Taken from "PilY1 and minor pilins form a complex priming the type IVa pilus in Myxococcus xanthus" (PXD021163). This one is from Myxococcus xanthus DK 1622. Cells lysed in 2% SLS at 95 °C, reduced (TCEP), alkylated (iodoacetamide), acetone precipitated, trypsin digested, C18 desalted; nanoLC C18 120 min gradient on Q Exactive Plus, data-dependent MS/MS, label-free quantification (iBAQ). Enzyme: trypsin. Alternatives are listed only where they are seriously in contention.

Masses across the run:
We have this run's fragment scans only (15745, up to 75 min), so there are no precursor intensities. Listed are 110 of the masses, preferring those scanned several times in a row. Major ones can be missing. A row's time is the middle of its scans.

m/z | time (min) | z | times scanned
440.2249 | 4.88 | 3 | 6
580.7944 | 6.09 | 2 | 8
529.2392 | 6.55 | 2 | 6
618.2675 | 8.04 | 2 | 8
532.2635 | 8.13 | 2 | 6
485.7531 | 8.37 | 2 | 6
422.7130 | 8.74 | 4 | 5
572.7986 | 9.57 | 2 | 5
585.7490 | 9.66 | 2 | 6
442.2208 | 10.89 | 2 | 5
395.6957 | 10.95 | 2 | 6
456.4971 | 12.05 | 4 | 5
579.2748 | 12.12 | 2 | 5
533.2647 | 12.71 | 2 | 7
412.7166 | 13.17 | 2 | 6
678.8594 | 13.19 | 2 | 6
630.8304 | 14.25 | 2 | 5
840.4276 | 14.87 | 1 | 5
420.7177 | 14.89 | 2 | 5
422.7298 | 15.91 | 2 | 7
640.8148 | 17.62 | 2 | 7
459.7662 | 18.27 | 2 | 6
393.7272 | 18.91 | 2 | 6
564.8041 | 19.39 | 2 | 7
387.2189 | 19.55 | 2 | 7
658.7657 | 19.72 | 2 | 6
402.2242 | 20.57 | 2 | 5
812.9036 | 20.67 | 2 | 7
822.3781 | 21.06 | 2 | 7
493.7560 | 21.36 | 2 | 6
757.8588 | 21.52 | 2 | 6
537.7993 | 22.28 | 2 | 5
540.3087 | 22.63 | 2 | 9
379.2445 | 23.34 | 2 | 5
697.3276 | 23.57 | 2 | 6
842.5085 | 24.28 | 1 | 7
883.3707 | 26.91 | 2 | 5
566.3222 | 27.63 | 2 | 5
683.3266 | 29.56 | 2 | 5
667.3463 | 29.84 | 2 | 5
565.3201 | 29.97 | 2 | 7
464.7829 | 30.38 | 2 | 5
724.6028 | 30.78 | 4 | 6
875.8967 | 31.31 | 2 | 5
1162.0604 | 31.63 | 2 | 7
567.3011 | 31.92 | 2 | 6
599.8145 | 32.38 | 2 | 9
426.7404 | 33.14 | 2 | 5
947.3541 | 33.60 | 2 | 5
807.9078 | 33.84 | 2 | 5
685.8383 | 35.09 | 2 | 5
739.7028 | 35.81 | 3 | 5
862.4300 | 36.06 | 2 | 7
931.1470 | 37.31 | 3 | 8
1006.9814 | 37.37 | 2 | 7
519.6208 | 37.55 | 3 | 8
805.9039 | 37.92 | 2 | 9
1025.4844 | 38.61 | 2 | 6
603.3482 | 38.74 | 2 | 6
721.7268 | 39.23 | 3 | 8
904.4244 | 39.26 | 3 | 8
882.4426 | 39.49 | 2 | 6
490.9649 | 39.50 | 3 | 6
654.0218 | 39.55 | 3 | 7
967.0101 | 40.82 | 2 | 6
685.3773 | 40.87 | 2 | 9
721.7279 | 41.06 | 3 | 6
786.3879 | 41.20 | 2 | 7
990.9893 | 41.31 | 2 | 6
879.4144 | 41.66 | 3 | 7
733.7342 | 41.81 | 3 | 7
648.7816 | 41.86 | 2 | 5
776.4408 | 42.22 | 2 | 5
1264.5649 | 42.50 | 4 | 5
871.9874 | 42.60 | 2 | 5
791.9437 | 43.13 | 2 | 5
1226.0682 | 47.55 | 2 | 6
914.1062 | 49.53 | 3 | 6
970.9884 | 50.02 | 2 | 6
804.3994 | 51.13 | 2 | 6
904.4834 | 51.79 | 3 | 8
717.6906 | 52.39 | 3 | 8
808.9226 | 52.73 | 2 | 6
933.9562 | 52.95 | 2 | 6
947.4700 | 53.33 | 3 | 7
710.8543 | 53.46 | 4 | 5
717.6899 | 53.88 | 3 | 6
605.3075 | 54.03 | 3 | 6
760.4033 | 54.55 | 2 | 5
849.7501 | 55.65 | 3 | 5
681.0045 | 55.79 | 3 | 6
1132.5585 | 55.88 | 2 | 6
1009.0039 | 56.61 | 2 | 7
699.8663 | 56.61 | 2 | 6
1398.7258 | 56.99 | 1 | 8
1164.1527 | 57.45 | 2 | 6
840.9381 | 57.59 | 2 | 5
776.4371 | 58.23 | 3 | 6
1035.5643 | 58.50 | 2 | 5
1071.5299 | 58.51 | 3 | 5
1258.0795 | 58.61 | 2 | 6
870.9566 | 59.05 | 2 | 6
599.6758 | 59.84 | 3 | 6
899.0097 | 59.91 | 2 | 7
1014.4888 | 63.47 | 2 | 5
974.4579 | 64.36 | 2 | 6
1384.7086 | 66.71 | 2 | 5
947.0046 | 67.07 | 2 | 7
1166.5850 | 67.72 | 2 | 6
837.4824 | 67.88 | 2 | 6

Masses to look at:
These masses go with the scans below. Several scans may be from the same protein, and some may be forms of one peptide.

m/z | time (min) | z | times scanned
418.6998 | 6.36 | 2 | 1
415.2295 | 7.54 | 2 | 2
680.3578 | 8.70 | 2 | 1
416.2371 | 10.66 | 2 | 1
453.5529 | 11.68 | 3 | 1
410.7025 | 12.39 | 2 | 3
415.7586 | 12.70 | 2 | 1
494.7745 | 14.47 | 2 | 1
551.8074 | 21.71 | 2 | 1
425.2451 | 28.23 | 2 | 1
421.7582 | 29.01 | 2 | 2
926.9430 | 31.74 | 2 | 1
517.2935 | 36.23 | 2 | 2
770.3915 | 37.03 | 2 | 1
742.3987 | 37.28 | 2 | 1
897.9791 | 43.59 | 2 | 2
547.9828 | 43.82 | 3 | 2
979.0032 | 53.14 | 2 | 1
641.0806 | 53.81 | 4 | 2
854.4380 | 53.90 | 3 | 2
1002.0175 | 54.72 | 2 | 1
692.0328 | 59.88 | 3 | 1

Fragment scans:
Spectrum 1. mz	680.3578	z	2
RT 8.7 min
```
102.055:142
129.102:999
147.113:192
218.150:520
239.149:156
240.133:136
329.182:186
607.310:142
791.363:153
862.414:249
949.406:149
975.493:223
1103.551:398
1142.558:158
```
Ion assignments: 147.11 -> y1+ +K, 218.15 -> y2+ +A, 791.36 -> y7+, 862.41 -> y8+ +A, 975.49 -> y9+ +L, 1103.55 -> y10+ +Q, 1142.56 -> b10+, 607.31 -> b11++ +A, 129.10 -> y1-H2O+, 329.18 -> y3-H2O+, 239.15 -> b2-H2O+, 240.13 -> b2-NH3+, 102.06 -> imm E
Proposed peptides:
1. KQQLAEESVEAK (very high)

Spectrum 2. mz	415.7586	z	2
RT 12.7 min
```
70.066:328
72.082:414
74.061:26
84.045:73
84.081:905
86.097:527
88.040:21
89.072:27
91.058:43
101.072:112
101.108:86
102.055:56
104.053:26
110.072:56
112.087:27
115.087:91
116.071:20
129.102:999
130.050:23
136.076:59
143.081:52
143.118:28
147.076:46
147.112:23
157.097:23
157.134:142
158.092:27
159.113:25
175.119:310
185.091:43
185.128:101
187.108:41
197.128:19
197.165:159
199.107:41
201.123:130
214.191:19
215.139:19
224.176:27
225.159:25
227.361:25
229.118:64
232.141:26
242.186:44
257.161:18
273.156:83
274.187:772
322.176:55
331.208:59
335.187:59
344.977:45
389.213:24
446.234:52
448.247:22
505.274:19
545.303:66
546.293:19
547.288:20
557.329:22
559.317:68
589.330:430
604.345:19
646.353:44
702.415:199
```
Ion assignments: 175.12 -> y1+ +R, 274.19 -> y2+ +V, 389.21 -> y3+ +D, 589.33 -> y5+ +TV, 702.42 -> y6+ +I, 242.19 -> b2+ +KI, 557.33 -> b5+ +TVD, 158.09 -> y1-NH3+, 257.16 -> y2-NH3+, 224.18 -> b2-H2O+, 225.16 -> b2-NH3+, 101.11 -> a1+, 214.19 -> a2+, 72.08 -> imm V, 74.06 -> imm T, 84.08 -> imm K-NH3, 86.10 -> imm L/I, 88.04 -> imm D, 112.09 -> imm R-NH3
Proposed peptides:
1. KITVDVR (very high)

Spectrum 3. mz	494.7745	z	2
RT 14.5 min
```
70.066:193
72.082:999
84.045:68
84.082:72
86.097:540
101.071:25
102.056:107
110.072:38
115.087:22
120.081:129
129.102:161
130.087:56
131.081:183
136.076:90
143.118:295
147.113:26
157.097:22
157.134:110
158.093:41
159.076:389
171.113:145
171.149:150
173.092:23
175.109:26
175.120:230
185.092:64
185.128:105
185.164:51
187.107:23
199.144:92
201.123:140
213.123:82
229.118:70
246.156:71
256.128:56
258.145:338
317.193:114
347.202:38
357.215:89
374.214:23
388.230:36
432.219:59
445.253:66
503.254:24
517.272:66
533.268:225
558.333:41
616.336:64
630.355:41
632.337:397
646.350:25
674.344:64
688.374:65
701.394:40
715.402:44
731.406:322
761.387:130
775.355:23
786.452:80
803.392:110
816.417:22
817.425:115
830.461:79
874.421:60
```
Ion assignments: 175.12 -> y1+ +R, 246.16 -> y2+ +A, 317.19 -> y3+ +A, 432.22 -> y4+ +D, 533.27 -> y5+ +T, 632.34 -> y6+ +V, 731.41 -> y7+ +V, 159.08 -> b2+ +SA, 258.15 -> b3+ +V, 357.22 -> b4+ +V, 158.09 -> y1-NH3+, 131.08 -> a2+, 143.12 -> AV-CO internal, 171.11 -> AV internal, 171.15 -> VV-CO internal, 199.14 -> VV internal, 201.12 -> VT internal, 72.08 -> imm V
Proposed peptides:
1. SAVVVTDAAR (very high)

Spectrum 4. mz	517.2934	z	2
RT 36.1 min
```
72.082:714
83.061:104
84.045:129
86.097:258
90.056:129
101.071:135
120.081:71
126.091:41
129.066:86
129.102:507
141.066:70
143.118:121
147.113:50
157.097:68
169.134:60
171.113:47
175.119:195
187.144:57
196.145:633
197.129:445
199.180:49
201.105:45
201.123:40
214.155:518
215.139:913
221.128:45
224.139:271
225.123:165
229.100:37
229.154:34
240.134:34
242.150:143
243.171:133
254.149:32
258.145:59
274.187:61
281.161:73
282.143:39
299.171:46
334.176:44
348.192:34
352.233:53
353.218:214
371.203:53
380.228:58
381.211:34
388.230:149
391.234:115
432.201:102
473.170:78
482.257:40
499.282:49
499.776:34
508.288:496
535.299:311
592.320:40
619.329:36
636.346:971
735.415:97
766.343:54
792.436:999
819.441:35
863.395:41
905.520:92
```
Ion assignments: 175.12 -> y1+ +R, 274.19 -> y2+ +V, 388.23 -> y3+ +N, 535.30 -> y4+ +F, 636.35 -> y5+ +T, 735.42 -> y6+ +V, 792.44 -> y7+ +G, 905.52 -> y8+ +L, 242.15 -> b2+ +QL, 299.17 -> b3+ +G, 371.20 -> y3-NH3+, 224.14 -> b2-H2O+, 225.12 -> b2-NH3+, 281.16 -> b3-H2O+, 282.14 -> b3-NH3+, 380.23 -> b4-H2O+, 381.21 -> b4-NH3+, 482.26 -> b5-NH3+, 101.07 -> a1+, 214.16 -> a2+, 508.29 -> precursor-H2O++, 129.10 -> GV-CO internal, 143.12 -> LG-CO internal, 157.10 -> GV internal, 171.11 -> LG internal, 201.12 -> VT internal, 240.13 -> GVT-H2O internal, 258.15 -> GVT internal, 348.19 -> VTF internal, 72.08 -> imm V, 84.05 -> imm Q-NH3, 86.10 -> imm L/I, 120.08 -> imm F
Proposed peptides:
1. QLGVTFNVR (very high)

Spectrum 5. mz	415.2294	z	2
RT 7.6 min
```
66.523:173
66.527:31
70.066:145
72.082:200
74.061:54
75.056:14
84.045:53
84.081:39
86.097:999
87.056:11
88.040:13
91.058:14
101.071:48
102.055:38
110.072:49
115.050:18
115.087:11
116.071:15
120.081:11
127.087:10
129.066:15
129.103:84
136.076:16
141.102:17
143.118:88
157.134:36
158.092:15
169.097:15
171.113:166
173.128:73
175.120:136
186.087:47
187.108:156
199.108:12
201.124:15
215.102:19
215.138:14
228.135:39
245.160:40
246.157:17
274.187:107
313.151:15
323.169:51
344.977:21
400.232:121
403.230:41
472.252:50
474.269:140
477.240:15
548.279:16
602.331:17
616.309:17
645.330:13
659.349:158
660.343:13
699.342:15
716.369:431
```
Ion assignments: 175.12 -> y1+ +R, 274.19 -> y2+ +V, 403.23 -> y3+ +E, 474.27 -> y4+ +A, 602.33 -> y5+ +Q, 659.35 -> y6+ +G, 716.37 -> y7+ +G, 171.11 -> b2+ +LG, 228.14 -> b3+ +G, 158.09 -> y1-NH3+, 699.34 -> y7-NH3+, 143.12 -> a2+, 87.06 -> GG-CO internal, 115.05 -> GG internal, 186.09 -> GQ internal, 72.08 -> imm V, 84.05 -> imm E-H2O, 86.10 -> imm L/I, 101.07 -> imm Q, 102.06 -> imm E
Proposed peptides:
1. LGGQAEVR (very high)

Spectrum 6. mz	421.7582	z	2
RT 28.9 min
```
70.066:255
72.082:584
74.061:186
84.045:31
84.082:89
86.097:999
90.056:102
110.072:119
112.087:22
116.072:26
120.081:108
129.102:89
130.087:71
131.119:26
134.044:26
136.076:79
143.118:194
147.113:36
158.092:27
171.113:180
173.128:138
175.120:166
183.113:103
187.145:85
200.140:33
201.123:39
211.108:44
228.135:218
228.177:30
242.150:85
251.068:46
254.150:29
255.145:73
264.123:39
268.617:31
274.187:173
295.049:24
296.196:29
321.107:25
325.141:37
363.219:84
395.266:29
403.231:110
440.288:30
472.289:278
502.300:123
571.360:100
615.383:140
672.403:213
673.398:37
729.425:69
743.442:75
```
Ion assignments: 175.12 -> y1+ +R, 403.23 -> y3+ +LD, 502.30 -> y4+ +V, 615.38 -> y5+ +L, 672.40 -> y6+ +G, 171.11 -> b2+ +AV, 228.14 -> b3+ +G, 440.29 -> b5+ +LV, 158.09 -> y1-NH3+, 143.12 -> a2+, 200.14 -> a3+, 72.08 -> imm V, 86.10 -> imm L/I, 112.09 -> imm R-NH3
Proposed peptides:
1. AVGLVLDR (moderate)
2. VQVLVER (very low)
3. VATVSLPR (very low)
Another sequence also explains some of the peaks.

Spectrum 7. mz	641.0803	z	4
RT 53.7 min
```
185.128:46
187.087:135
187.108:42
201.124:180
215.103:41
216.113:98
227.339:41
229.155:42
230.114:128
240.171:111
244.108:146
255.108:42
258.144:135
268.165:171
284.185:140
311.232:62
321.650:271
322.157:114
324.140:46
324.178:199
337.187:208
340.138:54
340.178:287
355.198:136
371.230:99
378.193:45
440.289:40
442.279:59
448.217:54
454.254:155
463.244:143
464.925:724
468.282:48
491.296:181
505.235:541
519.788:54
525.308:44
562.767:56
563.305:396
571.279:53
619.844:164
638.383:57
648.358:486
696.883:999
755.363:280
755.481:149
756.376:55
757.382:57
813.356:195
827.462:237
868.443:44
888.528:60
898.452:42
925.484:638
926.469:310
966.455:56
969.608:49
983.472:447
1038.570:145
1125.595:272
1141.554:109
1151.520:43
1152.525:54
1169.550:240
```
Ion assignments: 448.22 -> y4+, 505.24 -> y5+ +G, 321.65 -> y6++ +H, 378.19 -> y7++ +L, 925.48 -> y9+ +GL, 463.24 -> y9++, 1038.57 -> y10+ +L, 519.79 -> y10++, 1125.60 -> y11+ +S, 563.31 -> y11++, 619.84 -> y12++ +I, 648.36 -> y13++ +G, 696.88 -> y14++ +P, 464.93 -> y14+++, 813.36 -> b8+, 983.47 -> b10+ +IG, 1169.55 -> b11+ +W, 255.11 -> b3-H2O+, 966.46 -> b10-NH3+, 1151.52 -> b11-H2O+, 1152.53 -> b11-NH3+, 1141.55 -> a11+, 201.12 -> IS internal, 216.11 -> GW-CO internal, 244.11 -> GW internal, 258.14 -> GIS internal, 268.17 -> PGI internal, 355.20 -> PGIS internal, 371.23 -> GISL internal, 468.28 -> PGISL internal
Proposed peptides:
1. GNTAFHGQIGWPGISLGLLHGGSER (very high)

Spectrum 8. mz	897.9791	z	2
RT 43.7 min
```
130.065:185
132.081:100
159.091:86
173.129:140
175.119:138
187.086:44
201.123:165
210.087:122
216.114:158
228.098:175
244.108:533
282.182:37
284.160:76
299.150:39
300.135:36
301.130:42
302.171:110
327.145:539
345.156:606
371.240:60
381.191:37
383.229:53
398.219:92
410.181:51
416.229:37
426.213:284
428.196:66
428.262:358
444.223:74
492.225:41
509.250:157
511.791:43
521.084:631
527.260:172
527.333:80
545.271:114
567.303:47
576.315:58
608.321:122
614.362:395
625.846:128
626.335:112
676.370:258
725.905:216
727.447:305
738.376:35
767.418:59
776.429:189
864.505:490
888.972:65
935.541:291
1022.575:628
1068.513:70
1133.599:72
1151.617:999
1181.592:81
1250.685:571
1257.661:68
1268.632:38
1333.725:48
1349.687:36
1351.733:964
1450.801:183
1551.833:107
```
Ion assignments: 175.12 -> y1+ +R, 371.24 -> y3+ +PV, 428.26 -> y4+ +G, 527.33 -> y5+ +V, 614.36 -> y6+ +S, 727.45 -> y7+ +L, 864.51 -> y8+ +H, 935.54 -> y9+ +A, 1022.58 -> y10+ +S, 511.79 -> y10++, 1151.62 -> y11+ +E, 576.32 -> y11++, 1250.69 -> y12+ +V, 625.85 -> y12++, 1351.73 -> y13+ +T, 676.37 -> y13++, 1450.80 -> y14+ +V, 725.91 -> y14++, 776.43 -> y15++ +T, 244.11 -> b2+ +GW, 345.16 -> b3+ +T, 444.22 -> b4+ +V, 545.27 -> b5+ +T, 1068.51 -> b10+, 1181.59 -> b11+ +L, 1268.63 -> b12+ +S, 1133.60 -> y11-H2O+, 567.30 -> y11-H2O++, 1333.73 -> y13-H2O+, 767.42 -> y15-H2O++, 327.15 -> b3-H2O+, 426.21 -> b4-H2O+, 527.26 -> b5-H2O+, 626.34 -> b6-H2O+, 1349.69 -> b13-H2O+, 216.11 -> a2+, 416.23 -> a4+, 888.97 -> precursor-H2O++, 173.13 -> TV-CO internal, 201.12 -> TV internal, 284.16 -> TVT-H2O internal, 302.17 -> TVT internal, 159.09 -> imm W
Proposed peptides:
1. GWTVTVESAHLSVGPVR (very high)

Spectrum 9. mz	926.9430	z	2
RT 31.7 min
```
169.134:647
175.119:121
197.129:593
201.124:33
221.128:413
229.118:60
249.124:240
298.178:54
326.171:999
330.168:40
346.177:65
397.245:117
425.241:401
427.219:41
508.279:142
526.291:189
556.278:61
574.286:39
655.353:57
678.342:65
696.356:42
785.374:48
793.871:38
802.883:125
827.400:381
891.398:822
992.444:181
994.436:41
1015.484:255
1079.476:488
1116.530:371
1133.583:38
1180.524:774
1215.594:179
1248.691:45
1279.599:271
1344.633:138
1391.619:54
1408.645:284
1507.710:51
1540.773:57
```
Ion assignments: 175.12 -> y1+ +R, 891.40 -> y8+, 992.44 -> y9+ +T, 1079.48 -> y10+ +S, 1180.52 -> y11+ +T, 1279.60 -> y12+ +V, 1408.65 -> y13+ +E, 1507.71 -> y14+ +V, 802.88 -> y15++ +P, 249.12 -> b2+ +TF, 346.18 -> b3+ +P, 574.29 -> b5+ +VE, 827.40 -> y8-CH4SO+, 1015.48 -> y10-CH4SO+, 1116.53 -> y11-CH4SO+, 1215.59 -> y12-CH4SO+, 1344.63 -> y13-CH4SO+, 1391.62 -> y13-NH3+, 793.87 -> y15-H2O++, 556.28 -> b5-H2O+, 655.35 -> b6-H2O+, 221.13 -> a2+, 169.13 -> PV-CO internal, 197.13 -> PV internal, 201.12 -> VT internal, 229.12 -> VE internal, 326.17 -> PVE internal, 330.17 -> EVT internal, 425.24 -> PVEV internal, 526.29 -> PVEVT internal
Proposed peptides:
1. TFPVEVTSTPM(ox)TGANER (very high)

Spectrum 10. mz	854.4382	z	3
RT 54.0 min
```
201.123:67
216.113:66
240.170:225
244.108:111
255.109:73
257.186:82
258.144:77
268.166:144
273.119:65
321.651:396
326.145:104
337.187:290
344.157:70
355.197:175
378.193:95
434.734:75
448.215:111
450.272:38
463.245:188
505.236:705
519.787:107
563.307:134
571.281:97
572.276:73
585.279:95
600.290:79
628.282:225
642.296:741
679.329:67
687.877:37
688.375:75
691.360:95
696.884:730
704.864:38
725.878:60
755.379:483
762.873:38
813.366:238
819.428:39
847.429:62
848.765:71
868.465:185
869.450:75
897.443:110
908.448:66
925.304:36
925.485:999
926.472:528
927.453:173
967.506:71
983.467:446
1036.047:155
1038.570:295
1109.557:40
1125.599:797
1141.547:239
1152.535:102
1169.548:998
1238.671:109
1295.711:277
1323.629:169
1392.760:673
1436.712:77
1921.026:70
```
The same neutral mass as scan 7, at another charge and at about the same time. Shared peaks include that scan's y7++, y9+, y9++, y10+, y10++, y11+, y11++ and y14++.
Ion assignments: 448.22 -> y4+, 505.24 -> y5+ +G, 642.30 -> y6+ +H, 321.65 -> y6++, 755.38 -> y7+ +L, 378.19 -> y7++, 868.47 -> y8+ +L, 434.73 -> y8++, 925.49 -> y9+ +G, 463.25 -> y9++, 1038.57 -> y10+ +L, 519.79 -> y10++, 1125.60 -> y11+ +S, 563.31 -> y11++, 1238.67 -> y12+ +I, 1295.71 -> y13+ +G, 1392.76 -> y14+ +P, 696.88 -> y14++, 967.51 -> y19++, 1036.05 -> y20++ +H, 273.12 -> b3+ +GNT, 344.16 -> b4+ +A, 628.28 -> b6+ +FH, 813.37 -> b8+ +GQ, 983.47 -> b10+ +IG, 1169.55 -> b11+ +W, 585.28 -> b11++, 1323.63 -> b13+ +PG, 1436.71 -> b14+ +I, 847.43 -> b17++ +SLG, 687.88 -> y14-H2O++, 688.38 -> y14-NH3++, 255.11 -> b3-H2O+, 326.15 -> b4-H2O+, 908.45 -> b9-H2O+, 1152.54 -> b11-NH3+, 600.29 -> a6+, 1141.55 -> a11+, 848.77 -> precursor-NH3+++, 201.12 -> IS internal, 216.11 -> GW-CO internal, 244.11 -> GW internal, 258.14 -> GIS internal, 268.17 -> PGI internal, 355.20 -> PGIS internal
Proposed peptides:
1. GNTAFHGQIGWPGISLGLLHGGSER (very high)

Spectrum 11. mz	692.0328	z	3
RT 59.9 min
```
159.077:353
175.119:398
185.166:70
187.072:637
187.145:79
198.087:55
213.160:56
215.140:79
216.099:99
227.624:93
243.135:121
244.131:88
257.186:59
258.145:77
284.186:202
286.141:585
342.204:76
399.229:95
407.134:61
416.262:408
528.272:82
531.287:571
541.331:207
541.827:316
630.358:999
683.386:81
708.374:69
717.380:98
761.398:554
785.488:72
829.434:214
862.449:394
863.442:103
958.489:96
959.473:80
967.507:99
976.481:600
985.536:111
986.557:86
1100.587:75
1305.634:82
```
Ion assignments: 175.12 -> y1+ +R, 416.26 -> y3+ +QL, 531.29 -> y4+ +D, 630.36 -> y5+ +V, 761.40 -> y6+ +M, 862.45 -> y7+ +T, 976.48 -> y8+ +N, 1305.63 -> y11+ +DTI, 717.38 -> y12++ +K, 187.07 -> b2+ +GE, 286.14 -> b3+ +V, 399.23 -> b4+ +L, 528.27 -> b5+ +E, 985.54 -> b9+, 958.49 -> y8-H2O+, 959.47 -> y8-NH3+, 708.37 -> y12-H2O++, 829.43 -> y14-H2O++, 967.51 -> b9-H2O+, 159.08 -> a2+, 258.15 -> a3+, 185.17 -> VL-CO internal, 187.15 -> TI-CO internal, 198.09 -> NT-H2O internal, 213.16 -> VL internal, 215.14 -> TI internal, 216.10 -> NT internal, 243.14 -> LE internal, 244.13 -> KD internal, 342.20 -> EVL internal
Proposed peptides:
1. GEVLELKDTINTMVDQLR (very high)

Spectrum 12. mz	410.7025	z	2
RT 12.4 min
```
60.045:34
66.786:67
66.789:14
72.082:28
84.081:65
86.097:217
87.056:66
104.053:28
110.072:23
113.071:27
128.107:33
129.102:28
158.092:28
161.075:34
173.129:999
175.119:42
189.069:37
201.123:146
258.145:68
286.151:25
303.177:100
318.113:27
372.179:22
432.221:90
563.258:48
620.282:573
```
Ion assignments: 175.12 -> y1+ +R, 303.18 -> y3+ +AG, 432.22 -> y4+ +E, 563.26 -> y5+ +M, 620.28 -> y6+ +G, 201.12 -> b2+ +SL, 258.15 -> b3+ +G, 158.09 -> y1-NH3+, 286.15 -> y3-NH3+, 60.05 -> a1+, 173.13 -> a2+, 161.08 -> GM-CO internal, 189.07 -> GM internal, 318.11 -> GME internal, 86.10 -> imm L/I, 104.05 -> imm M
Proposed peptides:
1. SLGMEAGR (very high)

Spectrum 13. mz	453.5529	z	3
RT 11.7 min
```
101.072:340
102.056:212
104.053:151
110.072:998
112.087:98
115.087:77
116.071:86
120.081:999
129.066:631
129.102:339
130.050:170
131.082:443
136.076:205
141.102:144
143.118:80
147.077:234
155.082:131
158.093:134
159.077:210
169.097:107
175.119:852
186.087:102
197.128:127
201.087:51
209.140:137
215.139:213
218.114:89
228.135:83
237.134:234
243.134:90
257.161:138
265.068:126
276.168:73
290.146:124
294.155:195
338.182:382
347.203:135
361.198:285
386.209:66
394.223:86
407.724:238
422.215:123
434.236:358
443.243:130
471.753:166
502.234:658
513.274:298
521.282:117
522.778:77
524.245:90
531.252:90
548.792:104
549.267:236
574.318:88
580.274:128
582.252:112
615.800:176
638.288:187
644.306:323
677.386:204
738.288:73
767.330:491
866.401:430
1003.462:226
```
Ion assignments: 175.12 -> y1+ +R, 290.15 -> y2+ +D, 524.25 -> y4+ +AY, 638.29 -> y5+ +N, 767.33 -> y6+ +E, 866.40 -> y7+ +V, 1003.46 -> y8+ +H, 502.23 -> y8++, 580.27 -> y10++ +GV, 615.80 -> y11++ +A, 644.31 -> y12++ +G, 129.07 -> b2+ +AG, 158.09 -> y1-NH3+, 338.18 -> b5-H2O+, 574.32 -> b7-H2O+, 101.07 -> a2+, 186.09 -> NA internal, 209.14 -> VH-CO internal, 228.14 -> AGV internal, 237.13 -> VH internal, 294.16 -> GVH internal, 102.06 -> imm E, 110.07 -> imm H, 112.09 -> imm R-NH3, 136.08 -> imm Y
Proposed peptides:
1. AGAGVHVENAYDR (very high)

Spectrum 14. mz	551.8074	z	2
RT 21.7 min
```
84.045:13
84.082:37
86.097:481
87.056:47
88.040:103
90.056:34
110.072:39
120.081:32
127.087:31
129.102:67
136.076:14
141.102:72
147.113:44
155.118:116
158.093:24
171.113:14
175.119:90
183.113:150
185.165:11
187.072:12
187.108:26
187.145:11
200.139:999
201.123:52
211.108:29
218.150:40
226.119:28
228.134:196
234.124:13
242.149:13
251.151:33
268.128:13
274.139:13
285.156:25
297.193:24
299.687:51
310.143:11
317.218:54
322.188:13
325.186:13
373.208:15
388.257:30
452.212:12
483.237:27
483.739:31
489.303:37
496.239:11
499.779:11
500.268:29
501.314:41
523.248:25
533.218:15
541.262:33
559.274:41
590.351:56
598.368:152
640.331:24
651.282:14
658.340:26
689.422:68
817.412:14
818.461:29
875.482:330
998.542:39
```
Ion assignments: 147.11 -> y1+ +K, 218.15 -> y2+ +A, 317.22 -> y3+ +V, 388.26 -> y4+ +A, 489.30 -> y5+ +T, 590.35 -> y6+ +T, 689.42 -> y7+ +V, 818.46 -> y8+ +E, 875.48 -> y9+ +G, 228.13 -> b2+ +NI, 285.16 -> b3+ +G, 129.10 -> y1-H2O+, 201.12 -> y2-NH3+, 211.11 -> b2-NH3+, 268.13 -> b3-NH3+, 496.24 -> b5-NH3+, 87.06 -> a1+, 200.14 -> a2+, 171.11 -> IG internal, 187.07 -> GE internal, 242.15 -> AVA internal, 274.14 -> TTA internal, 373.21 -> VTTA internal, 84.05 -> imm E-H2O, 84.08 -> imm K-NH3, 86.10 -> imm L/I
Proposed peptides:
1. NIGEVTTAVAK (very high)

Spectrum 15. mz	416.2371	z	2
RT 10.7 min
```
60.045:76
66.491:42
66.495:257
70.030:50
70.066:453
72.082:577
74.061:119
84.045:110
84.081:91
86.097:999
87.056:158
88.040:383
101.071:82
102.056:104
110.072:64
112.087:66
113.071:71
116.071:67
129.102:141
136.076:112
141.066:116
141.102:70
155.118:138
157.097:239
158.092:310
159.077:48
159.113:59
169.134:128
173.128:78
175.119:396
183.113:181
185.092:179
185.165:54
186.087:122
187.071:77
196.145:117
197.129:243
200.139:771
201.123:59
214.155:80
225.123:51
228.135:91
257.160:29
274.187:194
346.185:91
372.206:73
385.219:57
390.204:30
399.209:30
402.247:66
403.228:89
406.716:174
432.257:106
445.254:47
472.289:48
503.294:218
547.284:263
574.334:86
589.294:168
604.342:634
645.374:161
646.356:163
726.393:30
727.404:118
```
Ion assignments: 175.12 -> y1+ +R, 274.19 -> y2+ +V, 402.25 -> y3+ +Q, 503.29 -> y4+ +T, 604.34 -> y5+ +T, 228.14 -> b2+ +NL, 158.09 -> y1-NH3+, 257.16 -> y2-NH3+, 385.22 -> y3-NH3+, 87.06 -> a1+, 200.14 -> a2+, 72.08 -> imm V, 74.06 -> imm T, 84.05 -> imm Q-NH3, 86.10 -> imm L/I, 101.07 -> imm Q, 112.09 -> imm R-NH3
Proposed peptides:
1. NLTTQVR (very high)

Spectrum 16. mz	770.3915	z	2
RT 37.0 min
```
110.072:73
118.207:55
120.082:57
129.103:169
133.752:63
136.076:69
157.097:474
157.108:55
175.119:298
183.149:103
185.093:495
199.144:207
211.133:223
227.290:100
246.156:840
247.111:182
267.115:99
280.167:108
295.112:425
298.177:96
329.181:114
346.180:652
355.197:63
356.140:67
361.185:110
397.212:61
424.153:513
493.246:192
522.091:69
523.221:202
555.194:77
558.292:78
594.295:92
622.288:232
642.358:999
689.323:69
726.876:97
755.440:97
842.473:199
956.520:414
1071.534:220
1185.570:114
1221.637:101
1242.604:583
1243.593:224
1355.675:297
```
Ion assignments: 175.12 -> y1+ +R, 246.16 -> y2+ +A, 361.19 -> y3+ +D, 642.36 -> y6+ +PAL, 755.44 -> y7+ +L, 842.47 -> y8+ +S, 956.52 -> y9+ +N, 1071.53 -> y10+ +D, 1242.60 -> y12+ +GN, 1355.68 -> y13+ +L, 726.88 -> y14++ +P, 185.09 -> b2+ +SP, 298.18 -> b3+ +L, 355.20 -> b4+ +G, 157.11 -> y1-H2O+, 280.17 -> b3-H2O+, 157.10 -> a2+
Proposed peptides:
1. SPLGNDNSLPALDAR (very high)

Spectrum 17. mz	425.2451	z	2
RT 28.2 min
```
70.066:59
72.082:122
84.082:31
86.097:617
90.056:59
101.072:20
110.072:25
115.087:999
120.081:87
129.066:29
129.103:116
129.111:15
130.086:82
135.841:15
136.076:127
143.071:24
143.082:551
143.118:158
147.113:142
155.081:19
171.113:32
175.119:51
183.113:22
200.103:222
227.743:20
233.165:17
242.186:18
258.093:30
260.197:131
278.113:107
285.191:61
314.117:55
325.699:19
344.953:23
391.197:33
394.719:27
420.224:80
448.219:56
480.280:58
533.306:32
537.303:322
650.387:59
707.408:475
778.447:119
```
Ion assignments: 147.11 -> y1+ +K, 260.20 -> y2+ +L, 480.28 -> y4+ +GY, 537.30 -> y5+ +G, 650.39 -> y6+ +L, 325.70 -> y6++, 707.41 -> y7+ +G, 778.45 -> y8+ +A, 143.08 -> b2+ +AA, 200.10 -> b3+ +G, 129.10 -> y1-H2O+, 130.09 -> y1-NH3+, 242.19 -> y2-H2O+, 115.09 -> a2+, 101.07 -> AG-CO internal, 129.07 -> AG internal, 143.12 -> GL-CO internal, 171.11 -> GL internal, 278.11 -> GGY internal, 391.20 -> LGGY internal, 84.08 -> imm K-NH3, 86.10 -> imm L/I, 136.08 -> imm Y
Proposed peptides:
1. AAGLGGYLK (very high)

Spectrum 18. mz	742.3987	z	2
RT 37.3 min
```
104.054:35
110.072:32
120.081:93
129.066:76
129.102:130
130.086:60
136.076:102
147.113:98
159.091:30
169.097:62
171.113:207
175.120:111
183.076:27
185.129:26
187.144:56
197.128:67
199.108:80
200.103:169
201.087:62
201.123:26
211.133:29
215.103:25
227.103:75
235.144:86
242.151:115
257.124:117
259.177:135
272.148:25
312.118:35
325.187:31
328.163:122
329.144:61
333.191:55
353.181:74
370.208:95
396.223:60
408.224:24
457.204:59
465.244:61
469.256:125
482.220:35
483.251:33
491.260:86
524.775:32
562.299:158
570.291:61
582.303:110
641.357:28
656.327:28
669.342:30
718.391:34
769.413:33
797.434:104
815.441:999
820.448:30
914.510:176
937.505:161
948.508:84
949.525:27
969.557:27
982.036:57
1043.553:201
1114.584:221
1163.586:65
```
Ion assignments: 147.11 -> y1+ +K, 333.19 -> y2+ +W, 491.26 -> y4+ +GT, 562.30 -> y5+ +A, 718.39 -> y7+ +GV, 815.44 -> y8+ +P, 408.22 -> y8++, 914.51 -> y9+ +V, 1043.55 -> y10+ +E, 1114.58 -> y11+ +A, 171.11 -> b2+ +LG, 242.15 -> b3+ +A, 370.21 -> b4+ +Q, 570.29 -> b6+ +AE, 129.10 -> y1-H2O+, 130.09 -> y1-NH3+, 797.43 -> y8-H2O+, 353.18 -> b4-NH3+, 129.07 -> GA internal, 183.08 -> AE-H2O internal, 197.13 -> VP internal, 200.10 -> AQ internal, 201.09 -> AE internal, 257.12 -> GAQ internal, 325.19 -> PGVA internal, 328.16 -> GAQA internal, 329.14 -> QAE internal, 159.09 -> imm W
Proposed peptides:
1. LGAQAEVPGVAGTWK (very high)

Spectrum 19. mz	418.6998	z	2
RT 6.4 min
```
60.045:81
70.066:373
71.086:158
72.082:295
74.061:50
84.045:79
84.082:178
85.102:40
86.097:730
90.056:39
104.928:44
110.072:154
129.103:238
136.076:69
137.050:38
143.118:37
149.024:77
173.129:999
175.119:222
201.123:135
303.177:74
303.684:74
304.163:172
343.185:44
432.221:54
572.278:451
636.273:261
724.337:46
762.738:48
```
Compared with scan 12, this peptide measures about 15.99 Da heavier. Recurring here: that scan's b2+, y1+, y3+ and y4+. Shifted by that mass: scan 12's y6+ to 636.27.
Ion assignments: 175.12 -> y1+ +R, 303.18 -> y3+ +AG, 432.22 -> y4+ +E, 636.27 -> y6+ +GM(ox), 201.12 -> b2+ +SL, 572.28 -> y6-CH4SO+, 60.05 -> a1+, 173.13 -> a2+, 84.05 -> imm E-H2O, 86.10 -> imm L/I
Proposed peptides:
1. SLGM(ox)EAGR (very high)

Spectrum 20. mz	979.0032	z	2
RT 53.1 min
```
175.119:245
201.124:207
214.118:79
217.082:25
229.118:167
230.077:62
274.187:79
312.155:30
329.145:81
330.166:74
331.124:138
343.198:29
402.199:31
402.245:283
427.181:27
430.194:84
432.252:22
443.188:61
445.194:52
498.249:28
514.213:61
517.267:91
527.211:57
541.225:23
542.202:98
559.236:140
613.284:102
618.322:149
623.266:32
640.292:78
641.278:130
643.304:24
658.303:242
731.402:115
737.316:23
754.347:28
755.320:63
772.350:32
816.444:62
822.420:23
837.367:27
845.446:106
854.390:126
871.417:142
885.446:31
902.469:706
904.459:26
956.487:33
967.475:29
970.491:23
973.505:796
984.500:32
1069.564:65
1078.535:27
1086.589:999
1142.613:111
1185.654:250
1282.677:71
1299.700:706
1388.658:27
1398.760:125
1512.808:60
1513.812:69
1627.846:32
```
Ion assignments: 175.12 -> y1+ +R, 274.19 -> y2+ +V, 402.25 -> y3+ +Q, 517.27 -> y4+ +D, 618.32 -> y5+ +T, 731.40 -> y6+ +L, 845.45 -> y7+ +N, 902.47 -> y8+ +G, 973.51 -> y9+ +A, 1086.59 -> y10+ +L, 1185.65 -> y11+ +V, 1299.70 -> y12+ +N, 1398.76 -> y13+ +V, 1512.81 -> y14+ +N, 1627.85 -> y15+ +D, 229.12 -> b2+ +DL, 330.17 -> b3+ +T, 445.19 -> b4+ +D, 559.24 -> b5+ +N, 658.30 -> b6+ +V, 772.35 -> b7+ +N, 871.42 -> b8+ +V, 984.50 -> b9+ +L, 885.45 -> y8-NH3+, 956.49 -> y9-NH3+, 1069.56 -> y10-NH3+, 1282.68 -> y12-NH3+, 312.16 -> b3-H2O+, 427.18 -> b4-H2O+, 541.23 -> b5-H2O+, 542.20 -> b5-NH3+, 640.29 -> b6-H2O+, 641.28 -> b6-NH3+, 755.32 -> b7-NH3+, 854.39 -> b8-NH3+, 967.48 -> b9-NH3+, 201.12 -> a2+, 970.49 -> precursor-NH3++, 214.12 -> NV internal, 217.08 -> TD internal, 230.08 -> DN internal, 329.15 -> DNV internal, 331.12 -> TDN internal, 430.19 -> TDNV internal, 443.19 -> DNVN internal, 1513.81 -> y14+ isotope
Proposed peptides:
1. DLTDNVNVLAGNLTDQVR (very high)

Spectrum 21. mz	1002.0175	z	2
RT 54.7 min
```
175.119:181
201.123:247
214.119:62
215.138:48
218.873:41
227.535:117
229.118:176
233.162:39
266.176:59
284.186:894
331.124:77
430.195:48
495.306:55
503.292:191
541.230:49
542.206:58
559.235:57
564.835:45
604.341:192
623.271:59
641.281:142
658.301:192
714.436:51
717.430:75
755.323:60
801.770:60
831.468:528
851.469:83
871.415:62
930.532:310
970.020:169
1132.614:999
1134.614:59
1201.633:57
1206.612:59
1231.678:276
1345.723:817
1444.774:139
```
Compared with scan 15, the neutral mass is about 1171.56 Da heavier. Recurring here: scan 15's y1+, y4+ and y5+.
Ion assignments: 175.12 -> y1+ +R, 503.29 -> y4+ +TQV, 604.34 -> y5+ +T, 717.43 -> y6+ +L, 831.47 -> y7+ +N, 930.53 -> y8+ +V, 1132.61 -> y10+ +MA, 1231.68 -> y11+ +V, 1345.72 -> y12+ +N, 229.12 -> b2+ +DL, 559.24 -> b5+ +TDN, 658.30 -> b6+ +V, 871.42 -> b8+ +NV, 541.23 -> b5-H2O+, 542.21 -> b5-NH3+, 641.28 -> b6-NH3+, 755.32 -> b7-NH3+, 201.12 -> a2+, 214.12 -> NV internal, 215.14 -> LT internal, 331.12 -> TDN internal, 430.20 -> TDNV internal
Proposed peptides:
1. DLTDNVNVMAVNLTTQVR (very high)

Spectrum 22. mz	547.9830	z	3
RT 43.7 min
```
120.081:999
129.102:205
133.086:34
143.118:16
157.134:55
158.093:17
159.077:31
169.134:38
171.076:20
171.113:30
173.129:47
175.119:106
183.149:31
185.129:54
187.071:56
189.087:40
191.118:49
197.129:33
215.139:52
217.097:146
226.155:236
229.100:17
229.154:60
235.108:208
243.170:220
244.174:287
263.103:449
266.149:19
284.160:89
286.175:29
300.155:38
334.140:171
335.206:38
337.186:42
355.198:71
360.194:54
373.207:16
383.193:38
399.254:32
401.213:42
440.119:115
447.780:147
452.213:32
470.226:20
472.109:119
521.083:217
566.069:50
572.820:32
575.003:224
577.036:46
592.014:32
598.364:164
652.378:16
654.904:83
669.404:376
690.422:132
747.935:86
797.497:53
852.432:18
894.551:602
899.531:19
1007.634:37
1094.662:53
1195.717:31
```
Ion assignments: 175.12 -> y1+ +R, 669.40 -> y6+, 335.21 -> y6++, 797.50 -> y7+ +K, 399.25 -> y7++, 894.55 -> y8+ +P, 447.78 -> y8++, 1007.63 -> y9+ +L, 1094.66 -> y10+ +S, 1195.72 -> y11+ +T, 598.36 -> y11++, 654.90 -> y12++ +L, 690.42 -> y13++ +A, 747.94 -> y14++ +D, 263.10 -> b2+ +FD, 334.14 -> b3+ +A, 158.09 -> y1-NH3+, 652.38 -> y6-NH3+, 235.11 -> a2+, 157.13 -> AL-CO internal, 159.08 -> DA-CO internal, 171.08 -> TS-H2O internal, 185.13 -> AL internal, 187.07 -> DA internal, 189.09 -> TS internal, 197.13 -> LT-H2O internal, 215.14 -> LT internal, 226.16 -> PK internal, 286.18 -> ALT internal, 300.16 -> DAL internal, 373.21 -> ALTS internal, 120.08 -> imm F
Proposed peptides:
1. FDALTSLPKPIQGVR (very high)

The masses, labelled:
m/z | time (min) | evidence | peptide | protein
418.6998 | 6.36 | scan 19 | SLGM(ox)EAGR | Lipoprotein (Q1CVX8)
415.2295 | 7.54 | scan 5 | LGGQAEVR | histidine kinase (Q1CXM1)
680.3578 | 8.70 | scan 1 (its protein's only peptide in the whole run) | KQQLAEESVEAK | MXAN_1931 (rests on one peptide)
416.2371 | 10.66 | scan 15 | NLTTQVR | histidine kinase (Q1CXM1)
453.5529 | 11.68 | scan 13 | AGAGVHVENAYDR | Uncharacterized protein (Q1D8E7)
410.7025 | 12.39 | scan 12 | SLGMEAGR | Lipoprotein (Q1CVX8)
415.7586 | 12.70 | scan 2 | KITVDVR | histidine kinase (Q1CXM1)
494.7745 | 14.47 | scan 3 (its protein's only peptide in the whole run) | SAVVVTDAAR | Aminotransferase, class I (Q1DEX3) (rests on one peptide)
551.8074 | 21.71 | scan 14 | NIGEVTTAVAK | histidine kinase (Q1CXM1)
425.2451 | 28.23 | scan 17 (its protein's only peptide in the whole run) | AAGLGGYLK | atpB (rests on one peptide)
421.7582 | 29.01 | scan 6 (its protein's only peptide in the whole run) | AVGLVLDR (uncertain) | Uncharacterized protein (Q1DEZ5), if the peptide is right (rests on one peptide)
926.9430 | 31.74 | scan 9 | TFPVEVTSTPM(ox)TGANER | Lipoprotein (Q1CVX8)
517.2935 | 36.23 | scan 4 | QLGVTFNVR | Outer membrane protein beta-barrel domain-containing protein (Q1D0G9)
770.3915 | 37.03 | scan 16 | SPLGNDNSLPALDAR | Uncharacterized protein (Q1D8E7)
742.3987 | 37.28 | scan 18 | LGAQAEVPGVAGTWK | histidine kinase (Q1CXM1)
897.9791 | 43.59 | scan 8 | GWTVTVESAHLSVGPVR | Lipoprotein (Q1CVX8)
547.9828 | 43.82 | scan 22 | FDALTSLPKPIQGVR | Lipoprotein (Q1CVX8)
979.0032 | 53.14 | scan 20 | DLTDNVNVLAGNLTDQVR | histidine kinase (Q1CXM1)
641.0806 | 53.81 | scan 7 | GNTAFHGQIGWPGISLGLLHGGSER | Outer membrane protein beta-barrel domain-containing protein (Q1D0G9)
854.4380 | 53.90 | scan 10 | GNTAFHGQIGWPGISLGLLHGGSER | Outer membrane protein beta-barrel domain-containing protein (Q1D0G9)
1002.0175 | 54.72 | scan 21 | DLTDNVNVMAVNLTTQVR | histidine kinase (Q1CXM1)
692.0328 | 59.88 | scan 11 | GEVLELKDTINTMVDQLR | histidine kinase (Q1CXM1)

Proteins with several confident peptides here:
- Scans 2, 5, 11, 14, 15, 18, 20 and 21: 8 peptides of histidine kinase (MXAN_6735, Q1CXM1). These scans cover residues 254-261, 372-378, 471-481, 487-511, 637-654, 898-912 and 1005-1022 of its 2478 residues.
- Scans 4, 7 and 10: 2 peptides of Outer membrane protein beta-barrel domain-containing protein (MXAN_5716, Q1D0G9). These scans cover residues 62-86 and 202-210 of its 236 residues.
- Scans 8, 9, 12, 19 and 22: 4 peptides of Lipoprotein (MXAN_7332, Q1CVX8). These scans cover residues 31-64, 167-181 and 185-192 of its 252 residues.
- Scans 13 and 16: 2 peptides of Uncharacterized protein (MXAN_2865, Q1D8E7). These scans cover residues 157-171 and 191-203 of its 392 residues.